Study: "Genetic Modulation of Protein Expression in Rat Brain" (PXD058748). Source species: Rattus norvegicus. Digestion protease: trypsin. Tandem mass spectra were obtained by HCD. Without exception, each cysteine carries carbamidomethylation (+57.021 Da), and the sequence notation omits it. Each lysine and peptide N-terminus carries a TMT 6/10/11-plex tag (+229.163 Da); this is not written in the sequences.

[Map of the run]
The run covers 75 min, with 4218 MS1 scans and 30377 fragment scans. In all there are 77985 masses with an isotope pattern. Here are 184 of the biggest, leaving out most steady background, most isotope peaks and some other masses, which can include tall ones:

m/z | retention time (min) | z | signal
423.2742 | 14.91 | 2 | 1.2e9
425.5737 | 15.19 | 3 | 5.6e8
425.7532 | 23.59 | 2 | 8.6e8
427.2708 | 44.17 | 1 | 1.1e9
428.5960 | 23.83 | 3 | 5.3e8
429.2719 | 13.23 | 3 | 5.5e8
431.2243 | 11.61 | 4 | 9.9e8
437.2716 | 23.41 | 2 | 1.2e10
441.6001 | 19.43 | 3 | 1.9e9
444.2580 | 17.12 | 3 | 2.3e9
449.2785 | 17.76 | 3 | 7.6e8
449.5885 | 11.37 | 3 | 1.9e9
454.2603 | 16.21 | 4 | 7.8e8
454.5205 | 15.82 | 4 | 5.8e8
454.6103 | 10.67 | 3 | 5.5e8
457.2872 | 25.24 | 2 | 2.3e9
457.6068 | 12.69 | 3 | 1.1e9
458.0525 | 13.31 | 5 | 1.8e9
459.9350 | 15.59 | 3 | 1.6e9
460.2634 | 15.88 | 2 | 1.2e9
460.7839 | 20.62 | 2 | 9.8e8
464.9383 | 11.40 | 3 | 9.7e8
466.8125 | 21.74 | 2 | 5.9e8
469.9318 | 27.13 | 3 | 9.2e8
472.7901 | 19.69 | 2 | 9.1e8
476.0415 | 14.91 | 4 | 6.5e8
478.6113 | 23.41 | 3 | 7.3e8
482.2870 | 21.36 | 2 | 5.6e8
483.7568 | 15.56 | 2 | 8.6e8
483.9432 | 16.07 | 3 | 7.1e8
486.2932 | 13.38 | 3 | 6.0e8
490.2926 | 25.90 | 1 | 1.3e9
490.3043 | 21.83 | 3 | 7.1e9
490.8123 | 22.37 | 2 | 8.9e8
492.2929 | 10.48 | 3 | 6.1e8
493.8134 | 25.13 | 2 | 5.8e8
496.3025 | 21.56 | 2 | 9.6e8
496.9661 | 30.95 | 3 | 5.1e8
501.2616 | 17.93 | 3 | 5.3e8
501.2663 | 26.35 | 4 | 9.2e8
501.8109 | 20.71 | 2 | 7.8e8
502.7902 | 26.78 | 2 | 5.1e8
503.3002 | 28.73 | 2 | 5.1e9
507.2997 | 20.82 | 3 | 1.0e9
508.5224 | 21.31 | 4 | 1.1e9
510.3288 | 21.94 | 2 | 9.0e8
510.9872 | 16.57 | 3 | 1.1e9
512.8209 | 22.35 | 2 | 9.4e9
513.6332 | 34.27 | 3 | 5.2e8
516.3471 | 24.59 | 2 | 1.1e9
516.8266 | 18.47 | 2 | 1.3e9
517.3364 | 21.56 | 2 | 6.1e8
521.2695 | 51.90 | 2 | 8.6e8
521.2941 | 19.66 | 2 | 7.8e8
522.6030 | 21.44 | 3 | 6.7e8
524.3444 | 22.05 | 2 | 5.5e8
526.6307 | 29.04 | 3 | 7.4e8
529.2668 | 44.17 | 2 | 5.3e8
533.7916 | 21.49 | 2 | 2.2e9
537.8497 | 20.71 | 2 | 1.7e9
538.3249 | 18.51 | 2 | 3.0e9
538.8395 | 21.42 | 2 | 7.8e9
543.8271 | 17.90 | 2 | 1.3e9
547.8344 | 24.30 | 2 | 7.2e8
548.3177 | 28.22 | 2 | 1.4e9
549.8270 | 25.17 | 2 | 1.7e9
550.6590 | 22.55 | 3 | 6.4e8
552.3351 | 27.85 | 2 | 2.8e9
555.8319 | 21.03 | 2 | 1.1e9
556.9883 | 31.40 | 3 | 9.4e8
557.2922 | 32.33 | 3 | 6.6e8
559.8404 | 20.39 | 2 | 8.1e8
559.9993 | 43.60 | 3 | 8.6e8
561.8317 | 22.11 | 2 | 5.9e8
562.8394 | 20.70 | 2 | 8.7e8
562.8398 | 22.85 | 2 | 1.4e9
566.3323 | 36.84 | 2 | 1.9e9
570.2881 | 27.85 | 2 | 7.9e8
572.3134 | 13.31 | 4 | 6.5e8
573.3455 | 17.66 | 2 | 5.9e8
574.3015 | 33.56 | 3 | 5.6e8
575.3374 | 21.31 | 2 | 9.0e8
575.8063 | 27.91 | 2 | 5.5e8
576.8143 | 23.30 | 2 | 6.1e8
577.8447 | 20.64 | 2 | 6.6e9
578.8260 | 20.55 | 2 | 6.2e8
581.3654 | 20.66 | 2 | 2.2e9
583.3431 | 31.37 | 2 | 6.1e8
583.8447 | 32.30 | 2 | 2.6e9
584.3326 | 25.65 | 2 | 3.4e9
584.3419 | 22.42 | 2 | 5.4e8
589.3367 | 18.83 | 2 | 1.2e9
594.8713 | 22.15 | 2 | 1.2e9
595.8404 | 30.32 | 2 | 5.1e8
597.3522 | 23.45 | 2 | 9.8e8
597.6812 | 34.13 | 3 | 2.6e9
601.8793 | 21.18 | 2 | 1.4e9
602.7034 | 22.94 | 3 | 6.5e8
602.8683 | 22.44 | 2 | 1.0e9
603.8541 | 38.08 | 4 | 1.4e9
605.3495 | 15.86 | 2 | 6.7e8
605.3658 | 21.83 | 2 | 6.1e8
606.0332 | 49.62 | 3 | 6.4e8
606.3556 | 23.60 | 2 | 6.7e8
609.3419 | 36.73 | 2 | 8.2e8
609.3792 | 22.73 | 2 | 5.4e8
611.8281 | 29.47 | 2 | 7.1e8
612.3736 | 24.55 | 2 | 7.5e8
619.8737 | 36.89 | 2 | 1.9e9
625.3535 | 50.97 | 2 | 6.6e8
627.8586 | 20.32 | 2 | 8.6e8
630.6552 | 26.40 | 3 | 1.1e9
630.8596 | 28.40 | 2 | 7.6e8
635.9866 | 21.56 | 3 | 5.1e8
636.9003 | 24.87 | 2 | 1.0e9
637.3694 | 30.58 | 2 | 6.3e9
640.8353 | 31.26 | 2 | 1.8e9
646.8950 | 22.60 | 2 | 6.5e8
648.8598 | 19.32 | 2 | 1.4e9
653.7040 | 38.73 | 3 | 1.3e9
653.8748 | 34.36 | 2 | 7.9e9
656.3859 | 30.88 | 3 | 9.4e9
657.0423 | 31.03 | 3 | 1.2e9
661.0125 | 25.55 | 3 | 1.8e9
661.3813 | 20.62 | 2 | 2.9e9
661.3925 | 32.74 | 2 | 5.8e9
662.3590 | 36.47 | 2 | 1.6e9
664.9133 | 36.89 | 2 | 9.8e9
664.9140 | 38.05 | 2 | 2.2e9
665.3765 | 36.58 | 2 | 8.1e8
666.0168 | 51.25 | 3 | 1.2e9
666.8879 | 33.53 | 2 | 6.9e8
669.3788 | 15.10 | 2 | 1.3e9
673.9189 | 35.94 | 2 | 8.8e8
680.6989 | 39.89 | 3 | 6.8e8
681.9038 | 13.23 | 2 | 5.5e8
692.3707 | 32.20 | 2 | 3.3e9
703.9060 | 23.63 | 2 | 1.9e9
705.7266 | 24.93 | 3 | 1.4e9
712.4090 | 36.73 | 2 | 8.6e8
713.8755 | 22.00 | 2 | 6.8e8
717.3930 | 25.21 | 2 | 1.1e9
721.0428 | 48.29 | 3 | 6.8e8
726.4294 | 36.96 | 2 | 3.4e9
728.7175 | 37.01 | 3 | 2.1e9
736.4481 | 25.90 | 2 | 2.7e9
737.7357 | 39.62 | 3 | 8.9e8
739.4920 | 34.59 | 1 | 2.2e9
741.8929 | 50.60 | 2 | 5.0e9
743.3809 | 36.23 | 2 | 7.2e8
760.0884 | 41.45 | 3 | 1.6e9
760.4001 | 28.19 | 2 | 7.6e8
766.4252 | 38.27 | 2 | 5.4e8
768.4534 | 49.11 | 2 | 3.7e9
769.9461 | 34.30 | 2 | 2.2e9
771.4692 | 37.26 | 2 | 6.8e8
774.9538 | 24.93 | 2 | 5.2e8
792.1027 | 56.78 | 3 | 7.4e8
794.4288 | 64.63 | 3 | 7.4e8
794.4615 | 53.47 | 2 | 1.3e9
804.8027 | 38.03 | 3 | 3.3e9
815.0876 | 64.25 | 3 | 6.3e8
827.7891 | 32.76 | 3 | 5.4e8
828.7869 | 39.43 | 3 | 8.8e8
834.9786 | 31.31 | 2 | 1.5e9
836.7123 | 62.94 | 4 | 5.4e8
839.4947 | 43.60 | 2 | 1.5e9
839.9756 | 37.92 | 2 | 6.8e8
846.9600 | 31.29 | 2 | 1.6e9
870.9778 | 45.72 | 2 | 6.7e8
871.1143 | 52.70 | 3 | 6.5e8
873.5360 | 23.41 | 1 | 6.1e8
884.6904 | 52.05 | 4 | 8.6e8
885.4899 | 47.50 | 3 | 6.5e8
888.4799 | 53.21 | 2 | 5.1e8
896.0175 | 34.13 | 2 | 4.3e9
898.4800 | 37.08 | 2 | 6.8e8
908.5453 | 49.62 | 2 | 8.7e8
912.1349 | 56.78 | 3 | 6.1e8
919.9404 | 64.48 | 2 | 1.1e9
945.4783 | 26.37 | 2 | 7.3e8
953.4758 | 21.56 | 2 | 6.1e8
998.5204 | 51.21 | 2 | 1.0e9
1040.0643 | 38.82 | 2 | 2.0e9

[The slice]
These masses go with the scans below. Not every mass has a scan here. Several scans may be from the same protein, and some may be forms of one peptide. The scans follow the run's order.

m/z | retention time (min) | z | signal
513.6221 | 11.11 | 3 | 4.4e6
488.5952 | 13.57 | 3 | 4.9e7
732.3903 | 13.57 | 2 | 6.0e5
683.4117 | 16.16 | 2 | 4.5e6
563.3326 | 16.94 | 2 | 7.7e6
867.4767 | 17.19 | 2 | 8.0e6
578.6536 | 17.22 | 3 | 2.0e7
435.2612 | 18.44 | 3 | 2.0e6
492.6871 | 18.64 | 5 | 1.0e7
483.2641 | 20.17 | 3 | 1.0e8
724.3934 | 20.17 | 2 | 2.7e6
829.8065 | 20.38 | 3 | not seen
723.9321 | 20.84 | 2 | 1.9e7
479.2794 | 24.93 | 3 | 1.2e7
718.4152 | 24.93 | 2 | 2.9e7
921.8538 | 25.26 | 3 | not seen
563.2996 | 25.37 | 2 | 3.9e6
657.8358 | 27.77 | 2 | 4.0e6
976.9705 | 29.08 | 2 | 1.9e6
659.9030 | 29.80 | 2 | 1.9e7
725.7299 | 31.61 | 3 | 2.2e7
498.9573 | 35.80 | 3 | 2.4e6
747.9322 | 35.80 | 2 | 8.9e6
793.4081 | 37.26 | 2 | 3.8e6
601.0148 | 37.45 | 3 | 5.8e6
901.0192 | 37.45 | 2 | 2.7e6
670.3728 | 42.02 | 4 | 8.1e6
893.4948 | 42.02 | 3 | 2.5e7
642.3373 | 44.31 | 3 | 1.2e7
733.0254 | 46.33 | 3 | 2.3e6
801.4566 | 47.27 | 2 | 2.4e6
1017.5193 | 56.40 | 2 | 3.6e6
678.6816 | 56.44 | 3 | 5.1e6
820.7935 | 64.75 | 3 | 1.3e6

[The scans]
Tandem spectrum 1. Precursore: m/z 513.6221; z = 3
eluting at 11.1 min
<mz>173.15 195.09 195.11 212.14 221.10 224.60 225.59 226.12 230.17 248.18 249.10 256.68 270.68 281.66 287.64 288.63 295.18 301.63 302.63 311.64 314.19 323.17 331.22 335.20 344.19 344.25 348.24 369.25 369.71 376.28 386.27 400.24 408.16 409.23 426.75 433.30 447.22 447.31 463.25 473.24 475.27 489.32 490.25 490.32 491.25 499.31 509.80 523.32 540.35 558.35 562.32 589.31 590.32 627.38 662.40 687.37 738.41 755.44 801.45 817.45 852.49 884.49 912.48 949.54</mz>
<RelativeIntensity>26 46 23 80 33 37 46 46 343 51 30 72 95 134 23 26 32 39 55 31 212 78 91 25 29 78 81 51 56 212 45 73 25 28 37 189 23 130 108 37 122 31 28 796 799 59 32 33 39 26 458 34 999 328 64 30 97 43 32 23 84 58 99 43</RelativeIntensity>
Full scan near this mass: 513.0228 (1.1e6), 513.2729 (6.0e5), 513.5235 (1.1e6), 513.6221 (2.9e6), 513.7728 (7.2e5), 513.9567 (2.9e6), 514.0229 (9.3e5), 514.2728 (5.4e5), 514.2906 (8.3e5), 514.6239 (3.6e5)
Suggested sequence: TCVPPQHGGK, 0.99
Source protein: Adhesion G protein-coupled receptor B2 (Adgrb2, D3ZN99)
Labelled peaks: 376.28 y(1); 433.30 y(2); 490.32 y(3); 627.38 y(4); 314.19 y(4) 2+; 755.44 y(5); 852.49 y(6); 426.75 y(6) 2+; 949.54 y(7); 475.27 y(7) 2+; 331.22 b(1); 491.25 b(2); 590.32 b(3); 687.37 b(4); 912.48 b(6); 738.41 y(5)-NH3; 369.71 y(5)-NH3 2+; 473.24 b(2)-H2O; 463.25 a(2); 562.32 a(3); 884.49 a(6); 195.09 internal-HG; 195.11 internal-PP; 226.12 internal-PQ; 323.17 internal-PPQ; 230.17 cleaved tag

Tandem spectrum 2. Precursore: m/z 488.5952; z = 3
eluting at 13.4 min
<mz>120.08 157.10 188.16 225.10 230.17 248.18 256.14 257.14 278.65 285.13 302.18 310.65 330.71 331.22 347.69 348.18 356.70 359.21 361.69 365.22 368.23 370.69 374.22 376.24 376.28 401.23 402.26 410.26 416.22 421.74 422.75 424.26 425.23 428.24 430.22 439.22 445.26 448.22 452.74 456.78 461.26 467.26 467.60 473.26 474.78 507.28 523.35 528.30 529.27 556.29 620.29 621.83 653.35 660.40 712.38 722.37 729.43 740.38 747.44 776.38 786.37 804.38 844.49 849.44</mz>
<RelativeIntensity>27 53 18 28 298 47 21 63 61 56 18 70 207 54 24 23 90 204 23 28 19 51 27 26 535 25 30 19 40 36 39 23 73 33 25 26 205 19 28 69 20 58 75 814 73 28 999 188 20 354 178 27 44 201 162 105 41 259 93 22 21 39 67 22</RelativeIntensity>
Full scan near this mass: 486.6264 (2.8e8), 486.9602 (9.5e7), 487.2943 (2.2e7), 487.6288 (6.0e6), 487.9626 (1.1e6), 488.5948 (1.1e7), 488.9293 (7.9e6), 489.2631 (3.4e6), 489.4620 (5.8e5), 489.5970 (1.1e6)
Suggested sequence: ENM(+15.99)PSHFK, 0.99
Source protein: Phosphatidylinositol 5-phosphate 4-kinase type-2 alpha (Pip4k2a, Q9R0I8)
Labelled peaks: 376.28 y(1); 523.35 y(2); 660.40 y(3); 330.71 y(3) 2+; 747.44 y(4); 374.22 y(4) 2+; 844.49 y(5); 422.75 y(5) 2+; 359.21 b(1); 473.26 b(2); 620.29 b(3); 804.38 b(5); 729.43 y(4)-H2O; 365.22 y(4)-H2O 2+; 556.29 b(3)-CH4SO; 653.35 b(4)-CH4SO; 740.38 b(5)-CH4SO; 786.37 b(5)-H2O; 331.22 a(1); 445.26 a(2); 776.38 a(5); 467.26 p-CH4SO 3+; 225.10 internal-SH; 257.14 internal-HF-CO; 285.13 internal-HF; 120.08 imm(F); 230.17 cleaved tag; 467.60 p-CH4SO 3+ M+1

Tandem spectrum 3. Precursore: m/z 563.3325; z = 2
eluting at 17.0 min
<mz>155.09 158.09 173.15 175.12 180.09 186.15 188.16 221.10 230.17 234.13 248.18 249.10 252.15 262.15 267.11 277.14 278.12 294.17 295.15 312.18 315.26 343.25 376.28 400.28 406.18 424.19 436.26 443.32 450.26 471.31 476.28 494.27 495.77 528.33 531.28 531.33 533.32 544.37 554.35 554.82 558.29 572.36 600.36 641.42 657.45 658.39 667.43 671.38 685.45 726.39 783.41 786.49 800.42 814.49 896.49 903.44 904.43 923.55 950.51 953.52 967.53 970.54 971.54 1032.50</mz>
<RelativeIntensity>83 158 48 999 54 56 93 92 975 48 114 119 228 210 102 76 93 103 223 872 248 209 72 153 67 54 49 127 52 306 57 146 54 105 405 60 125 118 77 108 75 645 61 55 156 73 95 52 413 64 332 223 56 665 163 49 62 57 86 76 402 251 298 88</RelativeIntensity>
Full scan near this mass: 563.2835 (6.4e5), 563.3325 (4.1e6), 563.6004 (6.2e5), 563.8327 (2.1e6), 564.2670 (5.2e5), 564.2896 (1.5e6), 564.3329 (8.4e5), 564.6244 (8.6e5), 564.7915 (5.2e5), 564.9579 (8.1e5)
Suggested sequence: LGATLEHR, 0.99
Source protein: Thiamine-triphosphatase (Thtpa, Q8CGV7)
Labelled peaks: 175.12 y(1); 312.18 y(2); 726.39 y(6); 783.41 y(7); 343.25 b(1); 400.28 b(2); 471.31 b(3); 572.36 b(4); 685.45 b(5); 814.49 b(6); 476.28 b(7) 2+; 158.09 y(1)-NH3; 294.17 y(2)-H2O; 295.15 y(2)-NH3; 424.19 y(3)-NH3; 554.35 b(4)-H2O; 667.43 b(5)-H2O; 315.26 a(1); 443.32 a(3); 544.37 a(4); 657.45 a(5); 786.49 a(6); 554.82 p-NH3 2+; 249.10 internal-EH-H2O; 267.11 internal-EH; 230.17 cleaved tag

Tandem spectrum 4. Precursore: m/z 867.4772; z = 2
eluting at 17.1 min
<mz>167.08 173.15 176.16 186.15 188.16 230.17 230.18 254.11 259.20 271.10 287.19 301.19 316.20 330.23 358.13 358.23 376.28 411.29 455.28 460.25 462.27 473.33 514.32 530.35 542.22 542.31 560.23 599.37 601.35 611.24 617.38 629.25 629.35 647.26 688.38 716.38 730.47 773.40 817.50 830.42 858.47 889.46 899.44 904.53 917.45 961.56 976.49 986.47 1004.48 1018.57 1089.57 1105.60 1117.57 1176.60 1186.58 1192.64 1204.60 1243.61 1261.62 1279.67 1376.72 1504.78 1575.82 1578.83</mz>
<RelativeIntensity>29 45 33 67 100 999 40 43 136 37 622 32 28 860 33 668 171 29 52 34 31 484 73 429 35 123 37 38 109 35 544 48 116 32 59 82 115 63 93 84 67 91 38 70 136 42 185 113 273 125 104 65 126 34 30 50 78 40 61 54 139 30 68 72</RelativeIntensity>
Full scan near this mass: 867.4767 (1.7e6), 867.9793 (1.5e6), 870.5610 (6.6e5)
Suggested sequence: GAPSSSGGSSISGPK, 0.99
Source protein: Serine/threonine-protein kinase DCLK2 (Dclk2, Q5MPA9)
Labelled peaks: 376.28 y(1); 473.33 y(2); 530.35 y(3); 617.38 y(4); 730.47 y(5); 817.50 y(6); 904.53 y(7); 961.56 y(8); 1018.57 y(9); 1105.60 y(10); 1192.64 y(11); 1279.67 y(12); 1376.72 y(13); 287.19 b(1); 358.23 b(2); 455.28 b(3); 542.31 b(4); 629.35 b(5); 716.38 b(6); 773.40 b(7); 830.42 b(8); 917.45 b(9); 1004.48 b(10); 1117.57 b(11); 1204.60 b(12); 1261.62 b(13); 599.37 y(4)-H2O; 899.44 b(9)-H2O; 986.47 b(10)-H2O; 1186.58 b(12)-H2O; 1243.61 b(13)-H2O; 259.20 a(1); 330.23 a(2); 514.32 a(4); 601.35 a(5); 688.38 a(6); 889.46 a(9); 976.49 a(10); 1089.57 a(11); 1176.60 a(12); 858.47 p-H2O 2+; 230.17 cleaved tag

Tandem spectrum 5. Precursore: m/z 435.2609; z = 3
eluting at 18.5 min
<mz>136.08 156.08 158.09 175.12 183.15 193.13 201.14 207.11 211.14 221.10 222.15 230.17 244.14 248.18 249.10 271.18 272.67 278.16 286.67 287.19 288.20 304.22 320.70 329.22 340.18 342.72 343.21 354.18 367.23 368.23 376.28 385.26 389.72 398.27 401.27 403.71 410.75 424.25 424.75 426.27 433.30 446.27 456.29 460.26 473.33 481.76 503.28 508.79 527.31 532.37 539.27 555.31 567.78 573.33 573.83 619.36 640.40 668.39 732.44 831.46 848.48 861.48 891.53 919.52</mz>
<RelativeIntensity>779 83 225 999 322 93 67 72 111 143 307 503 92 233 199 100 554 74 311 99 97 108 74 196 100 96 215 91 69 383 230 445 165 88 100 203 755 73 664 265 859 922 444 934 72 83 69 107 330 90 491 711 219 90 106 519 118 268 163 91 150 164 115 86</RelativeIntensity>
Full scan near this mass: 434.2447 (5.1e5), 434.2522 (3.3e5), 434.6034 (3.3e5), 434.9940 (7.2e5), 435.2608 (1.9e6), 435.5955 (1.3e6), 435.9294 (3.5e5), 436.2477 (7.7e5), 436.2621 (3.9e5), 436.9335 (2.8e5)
Suggested sequence: GREIYAPIR, 0.99
Source protein: Inactive hydroxysteroid dehydrogenase-like protein 1 (Hsdl1, Q4V8B7)
Labelled peaks: 175.12 y(1); 288.20 y(2); 385.26 y(3); 193.13 y(3) 2+; 456.29 y(4); 619.36 y(5); 732.44 y(6); 861.48 y(7); 287.19 b(1); 222.15 b(2) 2+; 286.67 b(3) 2+; 343.21 b(4) 2+; 848.48 b(5); 424.75 b(5) 2+; 919.52 b(6); 460.26 b(6) 2+; 508.79 b(7) 2+; 158.09 y(1)-NH3; 271.18 y(2)-NH3; 368.23 y(3)-NH3; 426.27 b(2)-NH3; 555.31 b(3)-NH3; 278.16 b(3)-NH3 2+; 668.39 b(4)-NH3; 831.46 b(5)-NH3; 891.53 a(6); 183.15 internal-PI-CO; 211.14 internal-PI; 136.08 imm(Y); 230.17 cleaved tag

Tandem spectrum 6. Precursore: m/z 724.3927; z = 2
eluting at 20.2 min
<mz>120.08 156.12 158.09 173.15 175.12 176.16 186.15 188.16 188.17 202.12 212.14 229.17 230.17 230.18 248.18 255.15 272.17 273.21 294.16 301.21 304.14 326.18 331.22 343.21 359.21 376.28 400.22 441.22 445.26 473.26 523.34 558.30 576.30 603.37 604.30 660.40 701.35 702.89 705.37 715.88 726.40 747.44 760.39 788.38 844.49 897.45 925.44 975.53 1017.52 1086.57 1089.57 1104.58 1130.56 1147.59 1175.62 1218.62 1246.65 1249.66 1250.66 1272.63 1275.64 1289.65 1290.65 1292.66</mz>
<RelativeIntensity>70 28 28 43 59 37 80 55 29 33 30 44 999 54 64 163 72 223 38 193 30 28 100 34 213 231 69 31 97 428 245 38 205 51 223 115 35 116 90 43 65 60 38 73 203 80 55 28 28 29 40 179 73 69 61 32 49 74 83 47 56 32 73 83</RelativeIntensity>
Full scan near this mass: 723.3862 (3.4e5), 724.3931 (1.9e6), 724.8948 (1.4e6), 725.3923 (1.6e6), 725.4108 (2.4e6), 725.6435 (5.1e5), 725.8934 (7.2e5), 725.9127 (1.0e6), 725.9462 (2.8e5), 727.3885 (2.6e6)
Relative to scan 2, this peptide measures about 15.99 Da lighter. Recurring here: scan 2's b(1), b(2), y(1), y(2), y(3), y(4) and y(5). Shifted by that mass: scan 2's b(3) to 604.30, b(5) to 788.38.
Suggested sequence: ENMPSHFK, 0.99
Source protein: Phosphatidylinositol 5-phosphate 4-kinase type-2 alpha (Pip4k2a, Q9R0I8)
Labelled peaks: 376.28 y(1); 523.34 y(2); 660.40 y(3); 747.44 y(4); 844.49 y(5); 975.53 y(6); 1089.57 y(7); 359.21 b(1); 473.26 b(2); 604.30 b(3); 701.35 b(4); 788.38 b(5); 925.44 b(6); 331.22 a(1); 445.26 a(2); 576.30 a(3); 760.39 a(5); 897.45 a(6); 715.88 p-NH3 2+; 120.08 imm(F); 230.17 cleaved tag

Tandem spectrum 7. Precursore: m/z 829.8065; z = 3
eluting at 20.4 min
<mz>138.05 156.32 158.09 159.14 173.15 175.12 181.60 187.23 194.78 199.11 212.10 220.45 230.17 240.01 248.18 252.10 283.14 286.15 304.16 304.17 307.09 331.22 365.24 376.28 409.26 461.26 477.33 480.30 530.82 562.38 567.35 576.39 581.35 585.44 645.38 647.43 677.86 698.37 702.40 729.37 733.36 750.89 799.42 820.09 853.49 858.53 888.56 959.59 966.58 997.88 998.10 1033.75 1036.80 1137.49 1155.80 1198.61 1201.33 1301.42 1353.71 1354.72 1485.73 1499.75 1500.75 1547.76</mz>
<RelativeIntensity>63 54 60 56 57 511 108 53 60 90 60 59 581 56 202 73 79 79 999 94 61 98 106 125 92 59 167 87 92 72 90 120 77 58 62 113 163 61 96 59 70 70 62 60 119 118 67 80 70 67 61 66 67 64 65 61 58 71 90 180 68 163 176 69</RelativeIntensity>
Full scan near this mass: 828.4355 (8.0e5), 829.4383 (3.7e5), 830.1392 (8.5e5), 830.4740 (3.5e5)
Suggested sequence: KTEAATTAGNPEPNAVTK, 0.99
Source protein: Microtubule-associated protein (Map4, A0A8I6ART8)
Labelled peaks: 376.28 y(1); 477.33 y(2); 576.39 y(3); 647.43 y(4); 858.53 y(6); 409.26 b(3) 2+; 888.56 b(4); 959.59 b(5); 480.30 b(5) 2+; 530.82 b(6) 2+; 581.35 b(7) 2+; 645.38 b(9) 2+; 702.40 b(10) 2+; 230.17 cleaved tag

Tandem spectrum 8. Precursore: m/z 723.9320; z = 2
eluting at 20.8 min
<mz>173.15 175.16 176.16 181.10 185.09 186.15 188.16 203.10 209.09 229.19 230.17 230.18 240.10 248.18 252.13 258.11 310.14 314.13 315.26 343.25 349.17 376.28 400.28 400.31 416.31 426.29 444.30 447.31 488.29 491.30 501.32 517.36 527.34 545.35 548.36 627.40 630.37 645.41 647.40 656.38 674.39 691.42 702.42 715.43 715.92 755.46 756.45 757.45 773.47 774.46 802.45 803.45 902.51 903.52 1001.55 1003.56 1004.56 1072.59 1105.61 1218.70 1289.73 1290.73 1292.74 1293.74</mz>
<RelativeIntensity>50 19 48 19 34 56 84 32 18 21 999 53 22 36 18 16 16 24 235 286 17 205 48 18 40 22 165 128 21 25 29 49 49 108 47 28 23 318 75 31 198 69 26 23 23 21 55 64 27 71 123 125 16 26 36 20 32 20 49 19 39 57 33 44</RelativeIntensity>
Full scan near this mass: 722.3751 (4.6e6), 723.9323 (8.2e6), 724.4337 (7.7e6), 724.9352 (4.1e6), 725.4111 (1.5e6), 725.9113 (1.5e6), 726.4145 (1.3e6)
Suggested sequence: LTTEQPTAK, 0.99
Source protein: mitogen-activated protein kinase kinase kinase (Map3k5, A0A8I6AEL0)
Labelled peaks: 376.28 y(1); 447.31 y(2); 548.36 y(3); 645.41 y(4); 773.47 y(5); 902.51 y(6); 1003.56 y(7); 343.25 b(1); 444.30 b(2); 545.35 b(3); 674.39 b(4); 802.45 b(5); 627.40 y(4)-H2O; 755.46 y(5)-H2O; 756.45 y(5)-NH3; 426.29 b(2)-H2O; 527.34 b(3)-H2O; 656.38 b(4)-H2O; 315.26 a(1); 416.31 a(2); 517.36 a(3); 774.46 a(5); 185.09 internal-TT-H2O; 203.10 internal-TT; 240.10 internal-EQ-H2O; 258.11 internal-EQ; 230.17 cleaved tag; 803.45 b(5) M+1

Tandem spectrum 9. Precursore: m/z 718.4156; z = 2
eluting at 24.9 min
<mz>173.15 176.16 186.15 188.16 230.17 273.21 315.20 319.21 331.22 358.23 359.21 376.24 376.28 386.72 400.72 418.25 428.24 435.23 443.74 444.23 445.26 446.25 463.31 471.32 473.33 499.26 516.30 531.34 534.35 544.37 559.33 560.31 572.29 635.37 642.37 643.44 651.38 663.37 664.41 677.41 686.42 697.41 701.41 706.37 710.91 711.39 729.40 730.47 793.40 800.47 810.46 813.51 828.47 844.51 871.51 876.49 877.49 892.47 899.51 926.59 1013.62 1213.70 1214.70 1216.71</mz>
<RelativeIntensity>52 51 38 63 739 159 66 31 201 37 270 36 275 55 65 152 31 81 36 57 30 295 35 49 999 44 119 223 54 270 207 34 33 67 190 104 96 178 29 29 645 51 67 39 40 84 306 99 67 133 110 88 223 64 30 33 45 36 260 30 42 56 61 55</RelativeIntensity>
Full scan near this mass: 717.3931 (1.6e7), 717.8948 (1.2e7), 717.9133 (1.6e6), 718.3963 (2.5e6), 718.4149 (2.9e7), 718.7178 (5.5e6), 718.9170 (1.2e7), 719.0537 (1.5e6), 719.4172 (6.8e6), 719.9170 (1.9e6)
Suggested sequence: ESLM(+15.99)SVAPK, 0.99
Source protein: 4-aminobutyrate aminotransferase, mitochondrial (Abat, P50554)
Labelled peaks: 376.28 y(1); 473.33 y(2); 544.37 y(3); 643.44 y(4); 730.47 y(5); 359.21 b(1); 446.25 b(2); 559.33 b(3); 706.37 b(4); 793.40 b(5); 892.47 b(6); 813.51 y(6)-CH4SO; 926.59 y(7)-CH4SO; 1013.62 y(8)-CH4SO; 428.24 b(2)-H2O; 642.37 b(4)-CH4SO; 729.40 b(5)-CH4SO; 828.47 b(6)-CH4SO; 899.51 b(7)-CH4SO; 331.22 a(1); 418.25 a(2); 531.34 a(3); 686.42 p-CH4SO 2+; 230.17 cleaved tag
Another precursor seems to contribute: QGTFHSQQALEYGTK (3+, m/z 718.38): 516.30 b(3); 534.35 y(3); 663.37 b(4); 697.41 y(4)

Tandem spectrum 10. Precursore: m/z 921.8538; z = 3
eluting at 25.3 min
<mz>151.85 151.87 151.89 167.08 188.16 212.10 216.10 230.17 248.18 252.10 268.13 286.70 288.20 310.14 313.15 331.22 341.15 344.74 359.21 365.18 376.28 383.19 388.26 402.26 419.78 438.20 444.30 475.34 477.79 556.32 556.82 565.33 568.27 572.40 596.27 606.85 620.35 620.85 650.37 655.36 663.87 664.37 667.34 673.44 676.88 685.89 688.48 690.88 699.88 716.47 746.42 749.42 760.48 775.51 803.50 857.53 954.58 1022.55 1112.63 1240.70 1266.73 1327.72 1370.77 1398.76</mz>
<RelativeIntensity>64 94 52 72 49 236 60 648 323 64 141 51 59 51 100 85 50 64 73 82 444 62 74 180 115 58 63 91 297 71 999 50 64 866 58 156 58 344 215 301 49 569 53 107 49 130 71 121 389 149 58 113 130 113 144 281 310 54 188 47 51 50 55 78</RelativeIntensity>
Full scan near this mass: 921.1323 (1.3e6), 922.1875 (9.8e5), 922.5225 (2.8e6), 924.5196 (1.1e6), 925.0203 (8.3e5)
Suggested sequence: EKSPPDQSAVPNTPPSTPVK, 0.99
Source protein: Alpha-adducin (Add1, Q63028)
Labelled peaks: 376.28 y(1); 475.34 y(2); 572.40 y(3); 286.70 y(3) 2+; 673.44 y(4); 760.48 y(5); 857.53 y(6); 954.58 y(7); 477.79 y(7) 2+; 1266.73 y(10); 359.21 b(1); 716.47 b(2); 803.50 b(3); 402.26 b(3) 2+; 1112.63 b(6); 556.82 b(6) 2+; 1240.70 b(7); 620.85 b(7) 2+; 1327.72 b(8); 664.37 b(8) 2+; 1398.76 b(9); 699.88 b(9) 2+; 749.42 b(10) 2+; 655.36 b(8)-H2O 2+; 690.88 b(9)-H2O 2+; 331.22 a(1); 688.48 a(2); 775.51 a(3); 1370.77 a(9); 212.10 internal-PN; 216.10 internal-QS; 310.14 internal-PPD; 313.15 internal-PNT; 341.15 internal-PDQ; 383.19 internal-TPPS; 438.20 internal-PPDQ; 596.27 internal-PPDQSA; 230.17 cleaved tag

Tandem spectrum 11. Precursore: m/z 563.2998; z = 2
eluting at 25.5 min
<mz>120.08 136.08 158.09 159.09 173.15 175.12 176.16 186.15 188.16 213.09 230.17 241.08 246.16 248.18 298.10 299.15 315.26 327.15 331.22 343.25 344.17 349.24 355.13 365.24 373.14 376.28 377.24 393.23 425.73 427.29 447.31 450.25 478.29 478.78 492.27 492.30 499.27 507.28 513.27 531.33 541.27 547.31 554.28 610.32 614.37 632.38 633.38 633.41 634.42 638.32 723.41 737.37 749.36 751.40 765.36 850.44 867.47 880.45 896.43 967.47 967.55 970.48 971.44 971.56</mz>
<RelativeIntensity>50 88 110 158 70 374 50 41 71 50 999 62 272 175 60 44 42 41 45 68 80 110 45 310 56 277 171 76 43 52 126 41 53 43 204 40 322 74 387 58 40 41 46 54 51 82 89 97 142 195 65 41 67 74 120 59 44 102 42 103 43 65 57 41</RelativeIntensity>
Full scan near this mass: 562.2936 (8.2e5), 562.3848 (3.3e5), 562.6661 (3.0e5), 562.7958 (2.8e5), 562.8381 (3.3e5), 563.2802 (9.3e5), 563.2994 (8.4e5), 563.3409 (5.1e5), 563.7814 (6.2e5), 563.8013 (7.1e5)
Suggested sequence: FTCIEAR, 0.98
Source protein: Glycine receptor subunit alpha-1 (Glra1, P07727)
Labelled peaks: 175.12 y(1); 246.16 y(2); 749.36 y(6); 377.24 b(1); 478.29 b(2); 638.32 b(3); 751.40 b(4); 880.45 b(5); 158.09 y(1)-NH3; 349.24 a(1); 610.32 a(3); 723.41 a(4); 120.08 imm(F); 230.17 cleaved tag

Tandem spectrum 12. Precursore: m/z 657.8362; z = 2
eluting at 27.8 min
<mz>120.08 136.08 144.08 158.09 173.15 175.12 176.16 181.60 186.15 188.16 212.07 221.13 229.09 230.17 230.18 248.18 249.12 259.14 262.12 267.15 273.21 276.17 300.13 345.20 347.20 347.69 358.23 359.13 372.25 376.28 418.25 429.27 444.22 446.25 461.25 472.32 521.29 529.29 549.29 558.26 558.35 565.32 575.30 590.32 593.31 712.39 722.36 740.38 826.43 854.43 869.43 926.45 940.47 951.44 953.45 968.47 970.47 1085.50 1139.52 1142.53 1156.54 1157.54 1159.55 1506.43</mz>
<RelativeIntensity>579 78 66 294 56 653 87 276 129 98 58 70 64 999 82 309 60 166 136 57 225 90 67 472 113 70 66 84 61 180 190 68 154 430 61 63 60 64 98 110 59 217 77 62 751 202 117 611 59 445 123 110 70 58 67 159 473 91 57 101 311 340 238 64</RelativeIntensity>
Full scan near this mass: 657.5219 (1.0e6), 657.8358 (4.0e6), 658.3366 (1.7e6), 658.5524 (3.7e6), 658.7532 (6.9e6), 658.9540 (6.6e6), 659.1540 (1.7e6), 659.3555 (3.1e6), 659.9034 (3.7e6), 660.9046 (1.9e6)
Suggested sequence: DTFFNNATR, 0.99
Source protein: Anoctamin (Ano4, A0A0G2K0I0)
Labelled peaks: 175.12 y(1); 276.17 y(2); 347.20 y(3); 461.25 y(4); 722.36 y(6); 869.43 y(7); 970.47 y(8); 345.20 b(1); 446.25 b(2); 593.31 b(3); 740.38 b(4); 854.43 b(5); 968.47 b(6); 158.09 y(1)-NH3; 259.14 y(2)-NH3; 444.22 y(4)-NH3; 558.26 y(5)-NH3; 953.45 y(8)-NH3; 951.44 b(6)-NH3; 418.25 a(2); 565.32 a(3); 712.39 a(4); 826.43 a(5); 940.47 a(6); 221.13 internal-TF-CO; 229.09 internal-NN; 249.12 internal-TF; 262.12 internal-FN; 300.13 internal-NNA; 120.08 imm(F); 230.17 cleaved tag

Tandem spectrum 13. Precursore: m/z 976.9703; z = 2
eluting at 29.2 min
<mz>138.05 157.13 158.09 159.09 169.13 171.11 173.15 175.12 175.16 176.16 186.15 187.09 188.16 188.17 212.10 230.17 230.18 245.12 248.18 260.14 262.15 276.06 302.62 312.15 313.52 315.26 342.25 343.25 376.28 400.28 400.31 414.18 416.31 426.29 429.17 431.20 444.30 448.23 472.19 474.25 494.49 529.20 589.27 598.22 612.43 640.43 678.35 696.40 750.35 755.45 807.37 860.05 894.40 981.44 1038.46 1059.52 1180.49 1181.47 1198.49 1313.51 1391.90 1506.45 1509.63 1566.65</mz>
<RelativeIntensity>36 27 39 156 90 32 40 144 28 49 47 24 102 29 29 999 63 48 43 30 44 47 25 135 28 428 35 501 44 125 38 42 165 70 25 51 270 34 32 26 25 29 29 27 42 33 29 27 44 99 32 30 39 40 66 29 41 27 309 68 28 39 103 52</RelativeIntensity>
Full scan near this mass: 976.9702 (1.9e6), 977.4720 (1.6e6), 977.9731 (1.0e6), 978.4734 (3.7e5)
Suggested sequence: LTPVDCGSSGGSGTWSR, 0.99
Source protein: Mitogen-activated protein kinase kinase kinase 10 (Map3k10, D3ZG83)
Labelled peaks: 175.12 y(1); 262.15 y(2); 448.23 y(3); 750.35 y(7); 807.37 y(8); 894.40 y(9); 981.44 y(10); 1038.46 y(11); 1198.49 y(12); 1313.51 y(13); 1509.63 y(15); 343.25 b(1); 444.30 b(2); 640.43 b(4); 755.45 b(5); 158.09 y(1)-NH3; 245.12 y(2)-NH3; 431.20 y(3)-NH3; 589.27 y(5)-NH3; 1180.49 y(12)-H2O; 1181.47 y(12)-NH3; 426.29 b(2)-H2O; 315.26 a(1); 416.31 a(2); 612.43 a(4); 276.06 internal-DC; 312.15 internal-PVD; 472.19 internal-PVDC; 529.20 internal-PVDCG; 159.09 imm(W); 230.17 cleaved tag

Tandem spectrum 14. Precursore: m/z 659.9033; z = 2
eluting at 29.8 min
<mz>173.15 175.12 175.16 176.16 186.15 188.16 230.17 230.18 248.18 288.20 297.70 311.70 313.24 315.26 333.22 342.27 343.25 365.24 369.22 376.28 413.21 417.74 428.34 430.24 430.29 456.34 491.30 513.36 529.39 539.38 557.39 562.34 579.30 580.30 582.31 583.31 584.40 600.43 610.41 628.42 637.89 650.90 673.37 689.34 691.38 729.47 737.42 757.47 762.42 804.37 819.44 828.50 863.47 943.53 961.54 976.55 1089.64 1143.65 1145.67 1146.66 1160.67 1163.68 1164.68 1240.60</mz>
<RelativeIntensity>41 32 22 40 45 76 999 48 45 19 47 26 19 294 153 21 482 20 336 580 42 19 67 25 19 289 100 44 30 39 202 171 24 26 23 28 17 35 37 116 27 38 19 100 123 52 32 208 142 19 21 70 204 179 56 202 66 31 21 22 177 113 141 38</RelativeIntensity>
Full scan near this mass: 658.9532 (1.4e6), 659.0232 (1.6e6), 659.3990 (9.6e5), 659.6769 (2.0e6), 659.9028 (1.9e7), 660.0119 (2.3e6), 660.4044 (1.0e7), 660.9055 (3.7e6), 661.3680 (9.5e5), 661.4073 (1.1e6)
Suggested sequence: LLTAEADK, 0.99
Source protein: Pleiotropic regulator 1 (Plrg1, Q9WUC8)
Labelled peaks: 376.28 y(1); 491.30 y(2); 562.34 y(3); 691.38 y(4); 762.42 y(5); 863.47 y(6); 976.55 y(7); 343.25 b(1); 456.34 b(2); 557.39 b(3); 628.42 b(4); 757.47 b(5); 828.50 b(6); 943.53 b(7); 673.37 y(4)-H2O; 539.38 b(3)-H2O; 610.41 b(4)-H2O; 315.26 a(1); 428.34 a(2); 529.39 a(3); 600.43 a(4); 729.47 a(5); 650.90 p-H2O 2+; 230.17 cleaved tag

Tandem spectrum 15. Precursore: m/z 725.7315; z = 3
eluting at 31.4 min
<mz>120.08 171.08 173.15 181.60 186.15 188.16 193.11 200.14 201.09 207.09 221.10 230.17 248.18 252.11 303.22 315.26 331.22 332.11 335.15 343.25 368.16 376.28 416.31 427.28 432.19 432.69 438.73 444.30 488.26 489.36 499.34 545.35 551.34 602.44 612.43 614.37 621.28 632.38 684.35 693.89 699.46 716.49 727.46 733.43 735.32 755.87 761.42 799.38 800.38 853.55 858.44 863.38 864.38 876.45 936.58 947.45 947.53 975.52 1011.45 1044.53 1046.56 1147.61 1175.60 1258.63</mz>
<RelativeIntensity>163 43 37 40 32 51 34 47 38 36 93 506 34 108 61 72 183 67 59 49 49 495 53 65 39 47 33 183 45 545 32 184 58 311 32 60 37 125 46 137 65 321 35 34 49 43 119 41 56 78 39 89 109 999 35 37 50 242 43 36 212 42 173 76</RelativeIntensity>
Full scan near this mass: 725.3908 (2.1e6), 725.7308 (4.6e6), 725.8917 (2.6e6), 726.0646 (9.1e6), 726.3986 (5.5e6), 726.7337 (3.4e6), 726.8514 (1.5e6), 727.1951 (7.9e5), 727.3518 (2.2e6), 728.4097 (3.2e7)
Suggested sequence: TITSEDVAEM(+15.99)HNILK, 0.99
Source protein: Phosphatidylinositol 5-phosphate 4-kinase type-2 alpha (Pip4k2a, Q9R0I8)
Labelled peaks: 376.28 y(1); 489.36 y(2); 602.44 y(3); 716.49 y(4); 853.55 y(5); 427.28 y(5) 2+; 331.22 b(1); 444.30 b(2); 545.35 b(3); 632.38 b(4); 761.42 b(5); 876.45 b(6); 975.52 b(7); 1046.56 b(8); 1175.60 b(9); 699.46 y(4)-NH3; 936.58 y(6)-CH4SO; 614.37 b(4)-H2O; 858.44 b(6)-H2O; 1258.63 b(10)-CH4SO; 303.22 a(1); 416.31 a(2); 733.43 a(5); 947.53 a(7); 1147.61 a(9); 201.09 internal-AE; 252.11 internal-HN; 332.11 internal-SED; 230.17 cleaved tag

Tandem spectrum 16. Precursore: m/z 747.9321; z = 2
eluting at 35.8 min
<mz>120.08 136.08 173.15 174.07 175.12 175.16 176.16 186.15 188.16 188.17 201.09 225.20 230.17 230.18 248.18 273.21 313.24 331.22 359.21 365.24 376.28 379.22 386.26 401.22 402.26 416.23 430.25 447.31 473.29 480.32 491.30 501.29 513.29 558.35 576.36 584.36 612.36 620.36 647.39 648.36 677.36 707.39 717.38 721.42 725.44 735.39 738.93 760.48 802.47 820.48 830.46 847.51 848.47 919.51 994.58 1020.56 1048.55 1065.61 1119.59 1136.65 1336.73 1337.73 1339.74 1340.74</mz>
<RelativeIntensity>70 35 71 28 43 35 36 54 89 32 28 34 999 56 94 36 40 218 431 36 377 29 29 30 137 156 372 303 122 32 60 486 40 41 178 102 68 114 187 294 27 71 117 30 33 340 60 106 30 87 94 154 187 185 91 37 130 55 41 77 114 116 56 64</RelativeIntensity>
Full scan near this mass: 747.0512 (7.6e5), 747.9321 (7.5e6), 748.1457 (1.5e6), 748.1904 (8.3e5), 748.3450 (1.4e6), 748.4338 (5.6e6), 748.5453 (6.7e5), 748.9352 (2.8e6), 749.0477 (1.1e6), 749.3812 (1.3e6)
Suggested sequence: EAAFSLAEAK, 0.99
Source protein: V-type proton ATPase subunit D (Atp6v1d, A0A8I6A161)
Labelled peaks: 376.28 y(1); 447.31 y(2); 576.36 y(3); 647.39 y(4); 760.48 y(5); 847.51 y(6); 994.58 y(7); 1065.61 y(8); 1136.65 y(9); 359.21 b(1); 430.25 b(2); 501.29 b(3); 648.36 b(4); 735.39 b(5); 848.47 b(6); 919.51 b(7); 1048.55 b(8); 1119.59 b(9); 558.35 y(3)-H2O; 717.38 b(5)-H2O; 830.46 b(6)-H2O; 331.22 a(1); 402.26 a(2); 473.29 a(3); 620.36 a(4); 707.39 a(5); 820.48 a(6); 1020.56 a(8); 738.93 p-H2O 2+; 201.09 internal-AE; 120.08 imm(F); 230.17 cleaved tag

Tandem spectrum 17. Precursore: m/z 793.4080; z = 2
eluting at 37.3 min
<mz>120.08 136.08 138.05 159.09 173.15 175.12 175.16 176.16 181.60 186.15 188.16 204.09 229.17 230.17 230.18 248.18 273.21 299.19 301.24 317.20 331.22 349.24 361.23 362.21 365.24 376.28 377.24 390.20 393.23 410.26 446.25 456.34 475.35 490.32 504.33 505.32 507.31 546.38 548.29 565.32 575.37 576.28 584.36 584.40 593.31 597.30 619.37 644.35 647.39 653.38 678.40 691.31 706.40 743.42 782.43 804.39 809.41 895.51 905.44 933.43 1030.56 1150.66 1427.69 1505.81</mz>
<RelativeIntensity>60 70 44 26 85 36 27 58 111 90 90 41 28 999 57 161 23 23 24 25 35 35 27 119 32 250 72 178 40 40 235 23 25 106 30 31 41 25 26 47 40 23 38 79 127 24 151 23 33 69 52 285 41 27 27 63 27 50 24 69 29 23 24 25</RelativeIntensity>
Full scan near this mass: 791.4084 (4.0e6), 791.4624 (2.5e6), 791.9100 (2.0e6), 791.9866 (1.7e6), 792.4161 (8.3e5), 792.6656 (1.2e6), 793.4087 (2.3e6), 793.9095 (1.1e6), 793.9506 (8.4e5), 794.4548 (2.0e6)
Suggested sequence: CWDLEYNK, 0.99
Source protein: Pleiotropic regulator 1 (Plrg1, Q9WUC8)
Labelled peaks: 376.28 y(1); 490.32 y(2); 653.38 y(3); 782.43 y(4); 895.51 y(5); 390.20 b(1); 576.28 b(2); 691.31 b(3); 804.39 b(4); 933.43 b(5); 362.21 a(1); 548.29 a(2); 905.44 a(5); 136.08 imm(Y); 159.09 imm(W); 230.17 cleaved tag

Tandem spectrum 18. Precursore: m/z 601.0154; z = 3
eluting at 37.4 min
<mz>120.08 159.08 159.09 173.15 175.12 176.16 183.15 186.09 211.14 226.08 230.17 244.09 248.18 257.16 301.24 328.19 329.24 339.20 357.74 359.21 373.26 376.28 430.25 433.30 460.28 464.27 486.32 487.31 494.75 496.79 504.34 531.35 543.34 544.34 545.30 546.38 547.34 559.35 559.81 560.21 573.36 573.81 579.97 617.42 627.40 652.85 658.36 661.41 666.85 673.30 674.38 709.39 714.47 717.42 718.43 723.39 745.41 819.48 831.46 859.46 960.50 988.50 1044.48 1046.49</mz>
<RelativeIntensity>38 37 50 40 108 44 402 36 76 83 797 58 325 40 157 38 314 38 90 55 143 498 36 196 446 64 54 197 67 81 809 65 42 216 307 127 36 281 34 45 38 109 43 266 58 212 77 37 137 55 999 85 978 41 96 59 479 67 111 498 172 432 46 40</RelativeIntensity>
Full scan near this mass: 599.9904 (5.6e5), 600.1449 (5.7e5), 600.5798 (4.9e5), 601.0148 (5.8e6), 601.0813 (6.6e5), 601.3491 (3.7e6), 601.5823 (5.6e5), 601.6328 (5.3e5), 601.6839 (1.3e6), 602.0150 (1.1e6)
Suggested sequence: VMVDANEVPIQK, 0.99
Source protein: Glycine amidinotransferase, mitochondrial (Gatm, P50442)
Labelled peaks: 376.28 y(1); 504.34 y(2); 617.42 y(3); 714.47 y(4); 357.74 y(4) 2+; 329.24 b(1); 460.28 b(2); 559.35 b(3); 674.38 b(4); 745.41 b(5); 859.46 b(6); 988.50 b(7); 486.32 y(2)-H2O; 487.31 y(2)-NH3; 301.24 a(1); 531.35 a(3); 717.42 a(5); 831.46 a(6); 960.50 a(7); 183.15 internal-PI-CO; 186.09 internal-AN; 211.14 internal-PI; 226.08 internal-NE-H2O; 244.09 internal-NE; 339.20 internal-PIQ; 230.17 cleaved tag

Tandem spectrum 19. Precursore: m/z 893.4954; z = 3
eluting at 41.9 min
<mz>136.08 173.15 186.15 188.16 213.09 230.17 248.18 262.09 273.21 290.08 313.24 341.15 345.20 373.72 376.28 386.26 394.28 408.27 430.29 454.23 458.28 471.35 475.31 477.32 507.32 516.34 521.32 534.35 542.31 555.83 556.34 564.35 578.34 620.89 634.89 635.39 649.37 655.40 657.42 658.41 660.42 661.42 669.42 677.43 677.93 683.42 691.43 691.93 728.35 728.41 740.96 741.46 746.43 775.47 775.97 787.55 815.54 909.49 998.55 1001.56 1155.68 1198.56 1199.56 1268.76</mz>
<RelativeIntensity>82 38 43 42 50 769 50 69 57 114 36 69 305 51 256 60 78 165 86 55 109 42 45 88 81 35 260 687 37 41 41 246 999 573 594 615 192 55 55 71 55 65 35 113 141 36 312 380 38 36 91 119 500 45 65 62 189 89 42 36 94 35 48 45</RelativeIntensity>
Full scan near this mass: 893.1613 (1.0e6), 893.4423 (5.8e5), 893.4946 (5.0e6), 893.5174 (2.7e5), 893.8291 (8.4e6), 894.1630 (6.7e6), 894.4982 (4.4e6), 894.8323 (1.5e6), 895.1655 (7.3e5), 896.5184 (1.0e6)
Suggested sequence: DIKPENLLVCEYPDGTK, 0.99
Source protein: Serine/threonine-protein kinase DCLK2 (Dclk2, Q5MPA9)
Labelled peaks: 376.28 y(1); 477.32 y(2); 534.35 y(3); 649.37 y(4); 746.43 y(5); 373.72 y(5) 2+; 909.49 y(6); 1198.56 y(8); 345.20 b(1); 458.28 b(2); 815.54 b(3); 408.27 b(3) 2+; 521.32 b(5) 2+; 1155.68 b(6); 578.34 b(6) 2+; 1268.76 b(7); 634.89 b(7) 2+; 691.43 b(8) 2+; 740.96 b(9) 2+; 516.34 y(3)-H2O; 728.41 y(5)-H2O; 430.29 a(2); 787.55 a(3); 213.09 internal-PD; 262.09 internal-CE-CO; 290.08 internal-CE; 341.15 internal-PEN; 454.23 internal-PENL; 471.35 internal-IK; 136.08 imm(Y); 230.17 cleaved tag; 635.39 b(7) 2+ M+1; 691.93 b(8) 2+ M+1; 741.46 b(9) 2+ M+1; 1199.56 y(8) M+1

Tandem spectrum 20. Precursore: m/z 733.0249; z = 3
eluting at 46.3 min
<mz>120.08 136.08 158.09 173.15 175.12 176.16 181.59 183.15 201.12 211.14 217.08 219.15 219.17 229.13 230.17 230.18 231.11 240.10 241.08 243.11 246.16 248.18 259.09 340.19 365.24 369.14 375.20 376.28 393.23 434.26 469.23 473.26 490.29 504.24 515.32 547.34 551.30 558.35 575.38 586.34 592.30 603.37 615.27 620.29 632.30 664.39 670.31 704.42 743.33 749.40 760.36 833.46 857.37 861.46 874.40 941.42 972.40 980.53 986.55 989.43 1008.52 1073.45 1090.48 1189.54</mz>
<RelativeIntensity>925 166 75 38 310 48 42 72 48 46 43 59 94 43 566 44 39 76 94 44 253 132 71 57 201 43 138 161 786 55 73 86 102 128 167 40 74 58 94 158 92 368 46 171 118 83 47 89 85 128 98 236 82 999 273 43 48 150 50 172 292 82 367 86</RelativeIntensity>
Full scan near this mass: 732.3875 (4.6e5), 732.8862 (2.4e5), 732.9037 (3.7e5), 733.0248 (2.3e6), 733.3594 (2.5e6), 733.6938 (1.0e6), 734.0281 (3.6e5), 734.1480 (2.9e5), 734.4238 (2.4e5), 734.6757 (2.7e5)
Suggested sequence: YPLEEFVTDNQQEEAR, 0.99
Source protein: 4-aminobutyrate aminotransferase, mitochondrial (Abat, P50554)
Labelled peaks: 175.12 y(1); 246.16 y(2); 375.20 y(3); 504.24 y(4); 632.30 y(5); 760.36 y(6); 874.40 y(7); 989.43 y(8); 1090.48 y(9); 1189.54 y(10); 393.23 b(1); 490.29 b(2); 603.37 b(3); 861.46 b(5); 1008.52 b(6); 158.09 y(1)-NH3; 229.13 y(2)-NH3; 615.27 y(5)-NH3; 743.33 y(6)-NH3; 857.37 y(7)-NH3; 972.40 y(8)-NH3; 1073.45 y(9)-NH3; 365.24 a(1); 575.38 a(3); 833.46 a(5); 980.53 a(6); 183.15 internal-PL-CO; 201.12 internal-VT; 211.14 internal-PL; 217.08 internal-TD; 241.08 internal-EE-H2O; 243.11 internal-NQ; 259.09 internal-EE; 340.19 internal-PLE; 469.23 internal-PLEE; 120.08 imm(F); 136.08 imm(Y); 230.17 cleaved tag

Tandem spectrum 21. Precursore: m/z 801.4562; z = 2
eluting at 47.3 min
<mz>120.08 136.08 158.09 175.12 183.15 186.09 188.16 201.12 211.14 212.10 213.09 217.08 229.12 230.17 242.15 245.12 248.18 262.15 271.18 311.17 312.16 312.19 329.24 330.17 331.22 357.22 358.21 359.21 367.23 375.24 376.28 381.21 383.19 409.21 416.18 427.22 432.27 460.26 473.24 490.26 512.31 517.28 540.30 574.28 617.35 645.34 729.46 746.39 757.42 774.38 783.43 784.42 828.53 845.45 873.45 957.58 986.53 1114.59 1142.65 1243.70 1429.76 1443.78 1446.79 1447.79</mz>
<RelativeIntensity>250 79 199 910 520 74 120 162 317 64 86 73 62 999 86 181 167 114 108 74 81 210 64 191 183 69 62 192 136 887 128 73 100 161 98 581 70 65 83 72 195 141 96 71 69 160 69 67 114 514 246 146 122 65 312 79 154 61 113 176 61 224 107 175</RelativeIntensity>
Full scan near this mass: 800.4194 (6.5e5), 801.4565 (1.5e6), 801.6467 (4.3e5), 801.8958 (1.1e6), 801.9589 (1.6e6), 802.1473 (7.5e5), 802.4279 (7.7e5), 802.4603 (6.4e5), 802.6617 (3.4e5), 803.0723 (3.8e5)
Suggested sequence: ETGQEVLQSLIR, 0.90 or ETGQEVLQLSIR, 0.10
Two adjacent residues could be the other way round.
Source protein: Chromodomain helicase DNA binding protein 2 (Chd2, A0A0G2KA92)
Labelled peaks (best match): 175.12 y(1); 729.46 y(6); 828.53 y(7); 957.58 y(8); 1142.65 y(10); 1243.70 y(11); 359.21 b(1); 460.26 b(2); 517.28 b(3); 645.34 b(4); 774.38 b(5); 873.45 b(6); 986.53 b(7); 1114.59 b(8); 158.09 y(1)-NH3; 271.18 y(2)-NH3; 331.22 a(1); 432.27 a(2); 617.35 a(4); 746.39 a(5); 845.45 a(6); 416.18 internal-TGQE; 230.17 cleaved tag

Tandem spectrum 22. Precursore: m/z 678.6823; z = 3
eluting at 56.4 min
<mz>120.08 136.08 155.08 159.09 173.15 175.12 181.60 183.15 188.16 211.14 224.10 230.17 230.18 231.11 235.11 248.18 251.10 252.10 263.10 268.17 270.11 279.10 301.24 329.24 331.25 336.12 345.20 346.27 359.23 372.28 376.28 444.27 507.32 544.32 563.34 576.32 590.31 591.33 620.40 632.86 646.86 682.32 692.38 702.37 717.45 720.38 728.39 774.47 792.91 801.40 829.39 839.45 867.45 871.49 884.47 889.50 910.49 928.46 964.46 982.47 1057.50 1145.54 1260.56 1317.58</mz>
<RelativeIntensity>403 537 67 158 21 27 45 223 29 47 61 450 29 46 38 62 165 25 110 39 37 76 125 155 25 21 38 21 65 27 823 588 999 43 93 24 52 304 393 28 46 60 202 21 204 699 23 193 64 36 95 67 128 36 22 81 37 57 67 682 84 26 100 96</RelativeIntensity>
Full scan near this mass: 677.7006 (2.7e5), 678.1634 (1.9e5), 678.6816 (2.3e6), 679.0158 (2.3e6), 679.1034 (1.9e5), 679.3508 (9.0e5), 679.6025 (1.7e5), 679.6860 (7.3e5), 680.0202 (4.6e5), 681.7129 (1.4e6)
Suggested sequence: VDFEFDYDGPLMK, 0.99
Source protein: 4-aminobutyrate aminotransferase, mitochondrial (Abat, P50554)
Labelled peaks: 376.28 y(1); 507.32 y(2); 620.40 y(3); 717.45 y(4); 359.23 y(4) 2+; 774.47 y(5); 889.50 y(6); 329.24 b(1); 444.27 b(2); 591.33 b(3); 720.38 b(4); 867.45 b(5); 982.47 b(6); 1145.54 b(7); 1260.56 b(8); 1317.58 b(9); 871.49 y(6)-H2O; 702.37 b(4)-H2O; 964.46 b(6)-H2O; 301.24 a(1); 563.34 a(3); 692.38 a(4); 839.45 a(5); 155.08 internal-GP; 183.15 internal-PL-CO; 211.14 internal-PL; 235.11 internal-DF-CO; 251.10 internal-DY-CO; 263.10 internal-DF; 268.17 internal-GPL; 270.11 internal-DGP; 279.10 internal-DY; 336.12 internal-YDG; 120.08 imm(F); 136.08 imm(Y); 230.17 cleaved tag

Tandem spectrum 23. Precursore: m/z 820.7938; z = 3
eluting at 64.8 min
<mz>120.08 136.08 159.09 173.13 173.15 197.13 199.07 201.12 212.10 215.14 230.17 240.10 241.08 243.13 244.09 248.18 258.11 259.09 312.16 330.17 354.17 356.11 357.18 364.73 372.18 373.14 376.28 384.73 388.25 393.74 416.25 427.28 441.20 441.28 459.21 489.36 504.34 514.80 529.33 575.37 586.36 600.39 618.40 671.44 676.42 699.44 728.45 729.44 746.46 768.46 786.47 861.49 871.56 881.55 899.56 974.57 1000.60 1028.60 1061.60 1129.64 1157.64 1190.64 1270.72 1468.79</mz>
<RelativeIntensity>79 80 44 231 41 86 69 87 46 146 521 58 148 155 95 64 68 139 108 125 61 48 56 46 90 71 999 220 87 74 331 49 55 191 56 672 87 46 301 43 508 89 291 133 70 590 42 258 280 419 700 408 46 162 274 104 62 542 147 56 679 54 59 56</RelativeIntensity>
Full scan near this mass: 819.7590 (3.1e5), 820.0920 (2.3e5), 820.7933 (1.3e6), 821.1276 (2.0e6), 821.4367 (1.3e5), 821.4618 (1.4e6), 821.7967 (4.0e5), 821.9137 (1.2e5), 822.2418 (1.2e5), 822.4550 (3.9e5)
Suggested sequence: WIGISLEEIESIDQEIK, 0.99
Source protein: Immunoglobulin-binding protein 1 (Igbp1, O08836)
Labelled peaks: 376.28 y(1); 489.36 y(2); 618.40 y(3); 746.46 y(4); 861.49 y(5); 974.57 y(6); 1061.60 y(7); 1190.64 y(8); 416.25 b(1); 529.33 b(2); 586.36 b(3); 699.44 b(4); 786.47 b(5); 899.56 b(6); 1028.60 b(7); 1157.64 b(8); 1270.72 b(9); 600.39 y(3)-H2O; 728.45 y(4)-H2O; 729.44 y(4)-NH3; 364.73 y(4)-H2O 2+; 768.46 b(5)-H2O; 881.55 b(6)-H2O; 1468.79 b(11)-H2O; 388.25 a(1); 671.44 a(4); 871.56 a(6); 1000.60 a(7); 1129.64 a(8); 173.13 internal-IS-CO; 201.12 internal-IS; 215.14 internal-LE-CO; 240.10 internal-QE-H2O; 241.08 internal-EE-H2O; 243.13 internal-LE; 244.09 internal-DQ; 258.11 internal-QE; 259.09 internal-EE; 312.16 internal-SLE-H2O; 330.17 internal-SLE; 354.17 internal-LEE-H2O; 357.18 internal-IDQ; 372.18 internal-LEE; 373.14 internal-DQE; 459.21 internal-SLEE; 159.09 imm(W); 230.17 cleaved tag

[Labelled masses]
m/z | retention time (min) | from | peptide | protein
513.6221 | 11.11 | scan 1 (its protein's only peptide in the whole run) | TCVPPQHGGK | Adgrb2 (rests on one peptide)
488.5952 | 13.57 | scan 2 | ENM(+15.99)PSHFK | Pip4k2a
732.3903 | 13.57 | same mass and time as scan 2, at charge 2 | ENM(+15.99)PSHFK | Pip4k2a
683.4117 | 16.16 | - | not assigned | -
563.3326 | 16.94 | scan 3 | LGATLEHR | Thtpa
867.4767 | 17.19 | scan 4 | GAPSSSGGSSISGPK | Dclk2
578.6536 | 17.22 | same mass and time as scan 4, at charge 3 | GAPSSSGGSSISGPK | Dclk2
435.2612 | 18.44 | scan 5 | GREIYAPIR | Hsdl1
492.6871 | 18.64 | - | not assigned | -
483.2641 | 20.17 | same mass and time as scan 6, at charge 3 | ENMPSHFK | Pip4k2a
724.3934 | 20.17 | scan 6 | ENMPSHFK | Pip4k2a
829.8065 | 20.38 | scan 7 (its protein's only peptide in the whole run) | KTEAATTAGNPEPNAVTK | Map4 (rests on one peptide)
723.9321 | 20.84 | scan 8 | LTTEQPTAK | Map3k5
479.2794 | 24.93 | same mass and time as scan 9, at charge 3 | ESLM(+15.99)SVAPK | Abat
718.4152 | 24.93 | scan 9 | ESLM(+15.99)SVAPK | Abat
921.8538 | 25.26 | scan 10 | EKSPPDQSAVPNTPPSTPVK | Add1
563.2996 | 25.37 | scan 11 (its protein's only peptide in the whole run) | FTCIEAR | Glra1 (rests on one peptide)
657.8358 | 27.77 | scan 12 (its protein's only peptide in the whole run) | DTFFNNATR | Ano4 (rests on one peptide)
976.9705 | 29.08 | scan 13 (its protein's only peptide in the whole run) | LTPVDCGSSGGSGTWSR | Map3k10 (rests on one peptide)
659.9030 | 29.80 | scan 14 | LLTAEADK | Plrg1
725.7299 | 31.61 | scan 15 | TITSEDVAEM(+15.99)HNILK | Pip4k2a
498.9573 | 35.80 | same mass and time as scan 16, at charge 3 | EAAFSLAEAK | Atp6v1d
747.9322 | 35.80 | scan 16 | EAAFSLAEAK | Atp6v1d
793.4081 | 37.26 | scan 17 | CWDLEYNK | Plrg1
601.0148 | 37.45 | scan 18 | VMVDANEVPIQK | Gatm
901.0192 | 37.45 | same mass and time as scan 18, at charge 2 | VMVDANEVPIQK | Gatm
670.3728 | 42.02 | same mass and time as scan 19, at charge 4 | DIKPENLLVCEYPDGTK | Dclk2
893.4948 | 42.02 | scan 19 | DIKPENLLVCEYPDGTK | Dclk2
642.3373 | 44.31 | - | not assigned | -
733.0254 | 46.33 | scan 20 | YPLEEFVTDNQQEEAR | Abat
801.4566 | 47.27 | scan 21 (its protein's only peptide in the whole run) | ETGQEVLQSLIR | Chd2 (rests on one peptide)
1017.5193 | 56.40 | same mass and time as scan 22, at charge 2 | VDFEFDYDGPLMK | Abat
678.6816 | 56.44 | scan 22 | VDFEFDYDGPLMK | Abat
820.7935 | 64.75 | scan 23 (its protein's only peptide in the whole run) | WIGISLEEIESIDQEIK | Igbp1 (rests on one peptide)

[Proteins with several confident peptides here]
- Scans 2, 6 and 15: 2 peptides of Phosphatidylinositol 5-phosphate 4-kinase type-2 alpha (Pip4k2a, Q9R0I8). These scans cover residues 82-89 and 146-160 of its 406 residues.
- Scans 4 and 19: 2 peptides of Serine/threonine-protein kinase DCLK2 (Dclk2, Q5MPA9). These scans cover residues 26-40 and 530-546 of its 767 residues.
- Scans 9, 20 and 22: 3 peptides of 4-aminobutyrate aminotransferase, mitochondrial (Abat, P50554). These scans cover residues 35-47, 145-153 and 253-268 of its 500 residues.
- Scans 14 and 17: 2 peptides of Pleiotropic regulator 1 (Plrg1, Q9WUC8). These scans cover residues 272-279 and 477-484 of its 514 residues.